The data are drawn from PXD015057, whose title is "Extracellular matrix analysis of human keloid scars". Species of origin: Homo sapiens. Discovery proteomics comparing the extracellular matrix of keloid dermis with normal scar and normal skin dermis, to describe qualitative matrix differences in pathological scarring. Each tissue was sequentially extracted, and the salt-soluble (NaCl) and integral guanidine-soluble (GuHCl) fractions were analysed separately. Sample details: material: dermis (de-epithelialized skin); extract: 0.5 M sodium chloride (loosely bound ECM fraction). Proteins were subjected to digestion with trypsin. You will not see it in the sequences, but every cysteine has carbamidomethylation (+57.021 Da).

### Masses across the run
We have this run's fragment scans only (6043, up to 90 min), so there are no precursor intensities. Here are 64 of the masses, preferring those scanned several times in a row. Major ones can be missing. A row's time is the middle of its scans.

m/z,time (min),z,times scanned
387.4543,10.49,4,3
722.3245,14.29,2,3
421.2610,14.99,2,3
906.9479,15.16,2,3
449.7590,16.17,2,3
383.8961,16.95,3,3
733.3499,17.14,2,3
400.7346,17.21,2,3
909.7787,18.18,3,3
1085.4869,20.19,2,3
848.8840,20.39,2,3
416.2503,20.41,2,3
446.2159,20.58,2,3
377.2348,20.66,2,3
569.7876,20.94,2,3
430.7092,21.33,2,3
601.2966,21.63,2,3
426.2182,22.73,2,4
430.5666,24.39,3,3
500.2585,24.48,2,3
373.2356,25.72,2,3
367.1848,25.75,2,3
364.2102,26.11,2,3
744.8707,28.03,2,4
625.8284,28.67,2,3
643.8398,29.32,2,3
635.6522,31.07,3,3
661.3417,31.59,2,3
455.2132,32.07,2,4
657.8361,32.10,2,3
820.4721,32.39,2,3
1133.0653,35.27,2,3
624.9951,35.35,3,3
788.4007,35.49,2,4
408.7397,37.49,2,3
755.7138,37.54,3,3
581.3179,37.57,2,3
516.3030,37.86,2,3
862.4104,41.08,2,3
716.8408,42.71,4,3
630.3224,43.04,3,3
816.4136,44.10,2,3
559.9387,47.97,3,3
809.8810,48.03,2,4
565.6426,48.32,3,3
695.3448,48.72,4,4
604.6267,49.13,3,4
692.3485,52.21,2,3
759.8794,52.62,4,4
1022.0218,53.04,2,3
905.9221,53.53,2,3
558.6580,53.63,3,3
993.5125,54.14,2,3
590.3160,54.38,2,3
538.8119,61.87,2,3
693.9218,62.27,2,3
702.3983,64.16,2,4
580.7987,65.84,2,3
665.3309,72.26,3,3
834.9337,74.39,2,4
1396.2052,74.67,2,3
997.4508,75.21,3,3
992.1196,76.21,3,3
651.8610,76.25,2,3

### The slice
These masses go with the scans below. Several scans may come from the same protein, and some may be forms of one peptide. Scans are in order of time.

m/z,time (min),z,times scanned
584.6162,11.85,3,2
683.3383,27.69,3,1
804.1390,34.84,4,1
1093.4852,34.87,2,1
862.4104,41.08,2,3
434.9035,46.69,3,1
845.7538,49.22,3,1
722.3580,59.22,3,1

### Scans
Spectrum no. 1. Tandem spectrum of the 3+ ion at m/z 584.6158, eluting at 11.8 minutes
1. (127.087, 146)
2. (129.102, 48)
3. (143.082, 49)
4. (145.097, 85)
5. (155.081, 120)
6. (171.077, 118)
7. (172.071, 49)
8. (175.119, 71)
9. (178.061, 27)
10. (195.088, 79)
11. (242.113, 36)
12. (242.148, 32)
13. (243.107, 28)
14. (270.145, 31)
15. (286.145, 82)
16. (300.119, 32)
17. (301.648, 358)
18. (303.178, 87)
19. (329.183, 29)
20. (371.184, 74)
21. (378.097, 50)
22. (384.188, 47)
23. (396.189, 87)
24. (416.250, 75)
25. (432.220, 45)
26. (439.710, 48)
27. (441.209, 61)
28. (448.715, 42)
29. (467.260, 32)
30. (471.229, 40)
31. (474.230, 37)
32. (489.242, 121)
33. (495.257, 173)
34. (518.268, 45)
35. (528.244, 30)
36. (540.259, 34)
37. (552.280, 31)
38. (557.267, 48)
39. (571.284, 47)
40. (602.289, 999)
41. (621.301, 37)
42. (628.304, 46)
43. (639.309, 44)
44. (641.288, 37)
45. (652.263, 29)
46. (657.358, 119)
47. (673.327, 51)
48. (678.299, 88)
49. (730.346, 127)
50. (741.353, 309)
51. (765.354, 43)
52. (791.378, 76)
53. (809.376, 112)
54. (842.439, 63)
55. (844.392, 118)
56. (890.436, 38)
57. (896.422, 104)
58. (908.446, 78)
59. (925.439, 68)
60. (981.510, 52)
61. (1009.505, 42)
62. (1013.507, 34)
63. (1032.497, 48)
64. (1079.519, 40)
Possible sequences:
* GPP[Oxidation]GAVGSP[Oxidation]GVNGAP[Oxidation]GEAGR, probability 65%
* GP[Oxidation]PGAVGSP[Oxidation]GVNGAP[Oxidation]GEAGR, probability 10%
* something else, probability 25%
The site of the modification is ambiguous.
Fragment matches, assuming the first: {"175.119": "y_1", "303.178": "y_3", "432.220": "y_4", "489.242": "y_5", "602.289": "y_6", "301.648": "y_6^2+", "673.327": "y_7", "730.346": "y_8", "844.392": "y_9", "557.267": "y_12^2+", "155.081": "b_2", "396.189": "b_5", "495.257": "b_6", "552.280": "b_7", "639.309": "b_8", "809.376": "b_10", "908.446": "b_11", "1079.519": "b_13", "471.229": "y_5-H2O", "621.301": "b_8-H2O", "890.436": "b_11-H2O", "127.087": "a_2", "467.260": "a_6", "143.082": "P[Oxidation]G-CO internal", "171.077": "P[Oxidation]G internal", "172.071": "NG internal", "242.113": "P[Oxidation]GA internal", "243.107": "NGA internal", "270.145": "P[Oxidation]GV internal", "300.119": "P[Oxidation]GE internal", "384.188": "P[Oxidation]GVN internal", "441.209": "P[Oxidation]GVNG internal"}

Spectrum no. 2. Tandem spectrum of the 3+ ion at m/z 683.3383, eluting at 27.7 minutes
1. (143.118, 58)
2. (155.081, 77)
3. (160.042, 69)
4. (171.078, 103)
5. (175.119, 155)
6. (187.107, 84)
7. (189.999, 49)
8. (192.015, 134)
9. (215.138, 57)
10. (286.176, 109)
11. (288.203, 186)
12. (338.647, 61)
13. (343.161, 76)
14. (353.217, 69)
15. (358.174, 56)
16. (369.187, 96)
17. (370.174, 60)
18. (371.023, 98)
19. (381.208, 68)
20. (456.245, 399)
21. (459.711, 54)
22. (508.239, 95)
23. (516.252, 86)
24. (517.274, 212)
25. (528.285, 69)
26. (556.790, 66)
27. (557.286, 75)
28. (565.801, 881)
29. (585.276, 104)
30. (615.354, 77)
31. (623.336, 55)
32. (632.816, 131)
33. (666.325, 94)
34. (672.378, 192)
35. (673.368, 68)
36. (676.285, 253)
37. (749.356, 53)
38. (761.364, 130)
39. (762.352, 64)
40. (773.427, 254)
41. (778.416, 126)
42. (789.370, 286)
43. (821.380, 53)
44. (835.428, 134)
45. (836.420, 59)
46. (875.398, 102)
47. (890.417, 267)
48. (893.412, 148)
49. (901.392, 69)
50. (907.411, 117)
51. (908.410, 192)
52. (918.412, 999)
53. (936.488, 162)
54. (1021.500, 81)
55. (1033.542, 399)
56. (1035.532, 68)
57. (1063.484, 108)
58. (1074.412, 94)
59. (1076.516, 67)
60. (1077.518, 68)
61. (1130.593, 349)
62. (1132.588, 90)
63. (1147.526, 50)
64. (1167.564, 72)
Possible sequences: no reliable match

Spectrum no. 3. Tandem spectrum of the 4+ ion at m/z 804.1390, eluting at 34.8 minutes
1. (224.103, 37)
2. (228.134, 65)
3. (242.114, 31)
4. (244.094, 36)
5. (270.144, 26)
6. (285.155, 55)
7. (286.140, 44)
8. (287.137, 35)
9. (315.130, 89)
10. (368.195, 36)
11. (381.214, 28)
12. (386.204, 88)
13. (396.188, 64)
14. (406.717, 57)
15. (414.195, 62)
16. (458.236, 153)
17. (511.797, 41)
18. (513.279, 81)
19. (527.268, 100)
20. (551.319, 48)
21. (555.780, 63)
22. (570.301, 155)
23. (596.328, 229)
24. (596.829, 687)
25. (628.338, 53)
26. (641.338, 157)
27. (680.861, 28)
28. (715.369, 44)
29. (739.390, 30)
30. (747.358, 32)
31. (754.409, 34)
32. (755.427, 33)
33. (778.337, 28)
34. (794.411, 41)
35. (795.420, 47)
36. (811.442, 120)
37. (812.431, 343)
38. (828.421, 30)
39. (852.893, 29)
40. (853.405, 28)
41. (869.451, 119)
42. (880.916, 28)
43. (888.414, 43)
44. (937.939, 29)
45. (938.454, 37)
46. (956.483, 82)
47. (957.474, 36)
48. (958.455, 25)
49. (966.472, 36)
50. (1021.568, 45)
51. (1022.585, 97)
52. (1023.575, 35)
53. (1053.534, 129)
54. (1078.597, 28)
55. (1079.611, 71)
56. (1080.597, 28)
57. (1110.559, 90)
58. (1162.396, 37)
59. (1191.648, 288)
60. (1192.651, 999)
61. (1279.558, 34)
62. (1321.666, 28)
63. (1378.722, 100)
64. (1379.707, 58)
Possible sequences: unknown

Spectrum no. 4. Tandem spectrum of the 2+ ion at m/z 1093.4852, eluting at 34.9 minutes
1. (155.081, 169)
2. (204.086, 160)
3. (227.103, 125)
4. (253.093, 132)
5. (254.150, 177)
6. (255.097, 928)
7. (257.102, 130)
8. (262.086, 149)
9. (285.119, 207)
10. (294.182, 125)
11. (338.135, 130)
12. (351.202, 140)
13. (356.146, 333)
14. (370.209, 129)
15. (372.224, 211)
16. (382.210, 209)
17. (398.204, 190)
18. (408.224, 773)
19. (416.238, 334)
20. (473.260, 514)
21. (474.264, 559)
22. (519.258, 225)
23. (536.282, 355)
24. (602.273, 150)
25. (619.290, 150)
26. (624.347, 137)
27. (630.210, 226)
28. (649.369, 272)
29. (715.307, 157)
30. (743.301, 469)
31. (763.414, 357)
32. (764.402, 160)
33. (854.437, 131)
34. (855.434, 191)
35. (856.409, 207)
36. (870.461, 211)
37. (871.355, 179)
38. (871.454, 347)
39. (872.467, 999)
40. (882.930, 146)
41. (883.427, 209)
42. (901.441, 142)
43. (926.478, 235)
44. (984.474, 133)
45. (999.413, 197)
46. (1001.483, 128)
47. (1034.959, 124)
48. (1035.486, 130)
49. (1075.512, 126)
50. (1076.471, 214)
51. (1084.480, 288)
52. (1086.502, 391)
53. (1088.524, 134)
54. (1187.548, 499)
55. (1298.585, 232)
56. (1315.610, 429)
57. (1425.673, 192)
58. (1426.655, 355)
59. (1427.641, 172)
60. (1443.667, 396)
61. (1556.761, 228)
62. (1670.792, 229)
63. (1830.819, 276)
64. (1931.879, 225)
Possible sequences:
* N[Deamidated]HTCNLQQTCYNLQGGFK isolated at M+2, probability 90%
Fragment matches: {"294.182": "y_2", "351.202": "y_3", "408.224": "y_4", "536.282": "y_5", "649.369": "y_6", "763.414": "y_7", "926.478": "y_8", "1086.502": "y_9", "1187.548": "y_10", "1315.610": "y_11", "1443.667": "y_12", "1556.761": "y_13", "1670.792": "y_14", "1830.819": "y_15", "1931.879": "y_16", "1034.959": "y_17^2+", "253.093": "b_2", "519.258": "y_5-NH3", "1298.585": "y_11-NH3", "1425.673": "y_12-H2O", "1426.655": "y_12-NH3", "370.209": "LQQ internal"}

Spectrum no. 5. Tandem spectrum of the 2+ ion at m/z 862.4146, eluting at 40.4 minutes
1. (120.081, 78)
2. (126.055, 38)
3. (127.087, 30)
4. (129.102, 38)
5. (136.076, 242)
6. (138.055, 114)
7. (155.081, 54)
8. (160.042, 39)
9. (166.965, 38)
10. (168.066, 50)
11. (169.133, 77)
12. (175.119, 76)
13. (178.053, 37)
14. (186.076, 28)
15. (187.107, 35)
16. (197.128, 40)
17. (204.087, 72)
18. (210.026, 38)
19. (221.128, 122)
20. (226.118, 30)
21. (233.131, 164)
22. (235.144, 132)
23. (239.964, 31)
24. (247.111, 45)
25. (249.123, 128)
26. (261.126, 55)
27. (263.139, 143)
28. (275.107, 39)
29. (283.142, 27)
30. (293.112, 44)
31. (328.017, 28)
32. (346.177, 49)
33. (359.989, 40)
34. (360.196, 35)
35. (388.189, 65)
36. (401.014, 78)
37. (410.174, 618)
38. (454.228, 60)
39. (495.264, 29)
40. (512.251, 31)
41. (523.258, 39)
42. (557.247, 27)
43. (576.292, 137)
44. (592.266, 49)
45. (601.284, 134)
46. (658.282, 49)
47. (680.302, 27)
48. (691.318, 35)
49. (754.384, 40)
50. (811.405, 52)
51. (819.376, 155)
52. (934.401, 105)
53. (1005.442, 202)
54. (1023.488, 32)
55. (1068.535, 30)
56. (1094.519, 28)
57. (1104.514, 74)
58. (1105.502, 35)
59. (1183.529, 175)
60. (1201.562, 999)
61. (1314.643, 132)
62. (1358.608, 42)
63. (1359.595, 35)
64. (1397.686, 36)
Possible sequences:
* YVM[Oxidation]LPVADQDQCIR, probability 99%
Fragment matches: {"175.119": "y_1", "576.292": "y_4", "691.318": "y_5", "819.376": "y_6", "934.401": "y_7", "1005.442": "y_8", "1104.514": "y_9", "1201.562": "y_10", "601.284": "y_10^2+", "1314.643": "y_11", "263.139": "b_2", "410.174": "b_3", "523.258": "b_4", "1397.686": "y_12-CH4SO", "346.177": "b_3-CH4SO", "235.144": "a_2", "495.264": "a_4", "169.133": "PV-CO internal", "197.128": "PV internal", "233.131": "M[Oxidation]L-CO internal", "247.111": "VM[Oxidation] internal", "261.126": "M[Oxidation]L internal", "360.196": "VM[Oxidation]L internal", "136.076": "imm Y"}

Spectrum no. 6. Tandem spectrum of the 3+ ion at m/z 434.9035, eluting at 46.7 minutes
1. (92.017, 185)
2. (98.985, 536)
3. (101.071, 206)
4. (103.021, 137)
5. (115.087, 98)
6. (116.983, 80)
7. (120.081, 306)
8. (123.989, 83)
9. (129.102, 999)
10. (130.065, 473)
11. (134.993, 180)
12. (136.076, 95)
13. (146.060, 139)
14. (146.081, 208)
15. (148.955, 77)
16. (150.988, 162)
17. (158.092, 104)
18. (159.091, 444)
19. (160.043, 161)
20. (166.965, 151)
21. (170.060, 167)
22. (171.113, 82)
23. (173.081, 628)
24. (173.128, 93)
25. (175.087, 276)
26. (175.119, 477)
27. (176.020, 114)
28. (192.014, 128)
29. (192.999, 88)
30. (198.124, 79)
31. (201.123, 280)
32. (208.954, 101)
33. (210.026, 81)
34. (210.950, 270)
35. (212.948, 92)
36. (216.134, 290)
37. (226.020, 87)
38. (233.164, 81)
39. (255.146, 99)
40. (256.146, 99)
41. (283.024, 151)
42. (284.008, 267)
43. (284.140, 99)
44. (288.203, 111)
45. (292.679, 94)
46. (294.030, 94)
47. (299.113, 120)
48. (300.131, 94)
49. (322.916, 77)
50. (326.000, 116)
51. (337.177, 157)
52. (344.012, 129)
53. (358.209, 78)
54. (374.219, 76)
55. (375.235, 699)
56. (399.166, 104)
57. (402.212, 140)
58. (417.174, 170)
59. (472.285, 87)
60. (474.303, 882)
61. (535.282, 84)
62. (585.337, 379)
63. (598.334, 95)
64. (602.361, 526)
Possible sequences:
* SKWP[Oxidation]WQVSLR, probability 35%
* SKWPW[Oxidation]QVSLR, probability 35%
* something else, probability 30%
The site of the modification is ambiguous.
Fragment matches, assuming the first: {"175.119": "y_1", "288.203": "y_2", "375.235": "y_3", "474.303": "y_4", "602.361": "y_5", "216.134": "b_2", "402.212": "b_3", "158.092": "y_1-NH3", "358.209": "y_3-NH3", "585.337": "y_5-NH3", "292.679": "y_5-H2O^2+", "535.282": "y_8-H2O^2+", "198.124": "b_2-H2O", "374.219": "a_3", "101.071": "imm Q", "159.091": "imm W"}

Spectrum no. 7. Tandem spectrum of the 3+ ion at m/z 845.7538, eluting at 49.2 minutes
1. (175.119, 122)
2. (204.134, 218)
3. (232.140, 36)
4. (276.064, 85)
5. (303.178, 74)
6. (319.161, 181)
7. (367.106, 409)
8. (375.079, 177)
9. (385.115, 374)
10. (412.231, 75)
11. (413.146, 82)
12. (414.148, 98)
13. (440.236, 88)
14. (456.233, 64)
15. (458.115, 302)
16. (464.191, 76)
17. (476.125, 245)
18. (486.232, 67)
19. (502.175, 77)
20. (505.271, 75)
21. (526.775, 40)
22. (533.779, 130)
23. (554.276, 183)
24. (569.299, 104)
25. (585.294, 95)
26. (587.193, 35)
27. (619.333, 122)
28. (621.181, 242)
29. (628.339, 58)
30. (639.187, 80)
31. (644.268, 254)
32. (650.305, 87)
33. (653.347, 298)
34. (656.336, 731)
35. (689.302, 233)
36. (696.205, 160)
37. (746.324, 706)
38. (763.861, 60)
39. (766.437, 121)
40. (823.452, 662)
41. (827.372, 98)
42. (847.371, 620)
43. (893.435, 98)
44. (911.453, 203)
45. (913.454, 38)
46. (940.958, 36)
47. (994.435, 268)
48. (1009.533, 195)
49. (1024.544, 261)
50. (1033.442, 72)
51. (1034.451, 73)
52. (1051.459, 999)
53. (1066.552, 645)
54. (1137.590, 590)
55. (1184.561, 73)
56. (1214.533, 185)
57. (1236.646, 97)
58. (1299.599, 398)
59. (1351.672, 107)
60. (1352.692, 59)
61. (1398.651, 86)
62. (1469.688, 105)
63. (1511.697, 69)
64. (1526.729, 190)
Possible sequences:
* VDRDVAPGTLCDVAGWGIVNHAGR, probability 99%
Fragment matches: {"175.119": "y_1", "232.140": "y_2", "303.178": "y_3", "440.236": "y_4", "554.276": "y_5", "653.347": "y_6", "766.437": "y_7", "823.452": "y_8", "412.231": "y_8^2+", "1009.533": "y_9", "505.271": "y_9^2+", "1066.552": "y_10", "533.779": "y_10^2+", "1137.590": "y_11", "569.299": "y_11^2+", "1236.646": "y_12", "1351.672": "y_13", "1511.697": "y_14", "486.232": "b_4", "585.294": "b_5", "656.336": "b_6", "911.453": "b_9", "456.233": "b_9^2+", "1024.544": "b_10", "1184.561": "b_11", "1299.599": "b_12", "650.305": "b_12^2+", "1398.651": "b_13", "1469.688": "b_14", "1526.729": "b_15", "763.861": "b_15^2+", "893.435": "b_9-H2O", "628.339": "a_6", "276.064": "CD internal", "644.268": "PGTLCD internal"}

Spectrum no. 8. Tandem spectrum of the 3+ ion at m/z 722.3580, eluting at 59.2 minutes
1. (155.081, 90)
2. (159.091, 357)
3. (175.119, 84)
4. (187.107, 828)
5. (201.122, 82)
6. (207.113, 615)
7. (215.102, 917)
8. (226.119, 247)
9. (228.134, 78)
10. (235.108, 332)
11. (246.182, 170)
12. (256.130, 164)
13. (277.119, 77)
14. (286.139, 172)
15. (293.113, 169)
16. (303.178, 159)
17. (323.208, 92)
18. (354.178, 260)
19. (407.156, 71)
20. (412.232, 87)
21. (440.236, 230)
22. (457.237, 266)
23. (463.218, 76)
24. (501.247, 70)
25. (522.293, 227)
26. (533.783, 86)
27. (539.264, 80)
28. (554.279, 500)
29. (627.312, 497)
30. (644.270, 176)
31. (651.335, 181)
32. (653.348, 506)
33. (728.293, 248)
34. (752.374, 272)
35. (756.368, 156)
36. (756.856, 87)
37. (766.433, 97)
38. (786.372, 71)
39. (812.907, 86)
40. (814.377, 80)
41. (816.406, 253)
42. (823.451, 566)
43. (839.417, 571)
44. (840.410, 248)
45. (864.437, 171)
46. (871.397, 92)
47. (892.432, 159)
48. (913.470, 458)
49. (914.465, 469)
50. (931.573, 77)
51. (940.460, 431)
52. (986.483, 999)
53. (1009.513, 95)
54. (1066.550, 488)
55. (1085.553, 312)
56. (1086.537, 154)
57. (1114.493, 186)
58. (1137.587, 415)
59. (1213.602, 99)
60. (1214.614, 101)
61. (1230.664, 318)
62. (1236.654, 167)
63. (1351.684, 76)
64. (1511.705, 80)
Against scan 7, this peptide measures about 370.19 Da lighter. Recurring here: that scan's y_8, y_8^2+, y_10, y_10^2+, y_11, y_12, y_13 and y_14. Moved by the same mass: scan 7's b_5 to 215.102 (b_2 here), b_11 to 814.377 (b_8 here).
Possible sequences:
* DVAPGTLCDVAGWGIVNHAGR, probability 99%
Fragment matches: {"175.119": "y_1", "303.178": "y_3", "440.236": "y_4", "554.279": "y_5", "653.348": "y_6", "766.433": "y_7", "823.451": "y_8", "412.232": "y_8^2+", "1066.550": "y_10", "533.783": "y_10^2+", "1137.587": "y_11", "1236.654": "y_12", "1351.684": "y_13", "1511.705": "y_14", "756.368": "y_14^2+", "812.907": "y_15^2+", "940.460": "y_18^2+", "627.312": "y_18^3+", "215.102": "b_2", "286.139": "b_3", "814.377": "b_8", "187.107": "a_2", "155.081": "PG internal", "226.119": "APG internal", "228.134": "VAG internal", "256.130": "PGT internal", "644.270": "PGTLCD internal", "159.091": "imm W"}

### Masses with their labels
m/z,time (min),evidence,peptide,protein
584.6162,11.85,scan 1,GPP[Oxidation]GAVGSP[Oxidation]GVNGAP[Oxidation]GEAGR (uncertain),"COL1A2, if the peptide is right"
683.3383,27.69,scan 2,unassigned,-
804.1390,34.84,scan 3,unassigned,-
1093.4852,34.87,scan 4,N[Deamidated]HTCNLQQTCYNLQGGFK isolated at M+2,FBLN5
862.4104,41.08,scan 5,YVM[Oxidation]LPVADQDQCIR,HP
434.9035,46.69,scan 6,SKWP[Oxidation]WQVSLR (only a guess),"TPSAB1 (or a close relative), if the peptide is right"
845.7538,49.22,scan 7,VDRDVAPGTLCDVAGWGIVNHAGR,CFD
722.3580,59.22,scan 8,DVAPGTLCDVAGWGIVNHAGR,CFD

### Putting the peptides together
- Scans 7 and 8: 2 peptides of Complement factor D (CFD, P00746). These scans cover residues 138-161 of its 253 residues.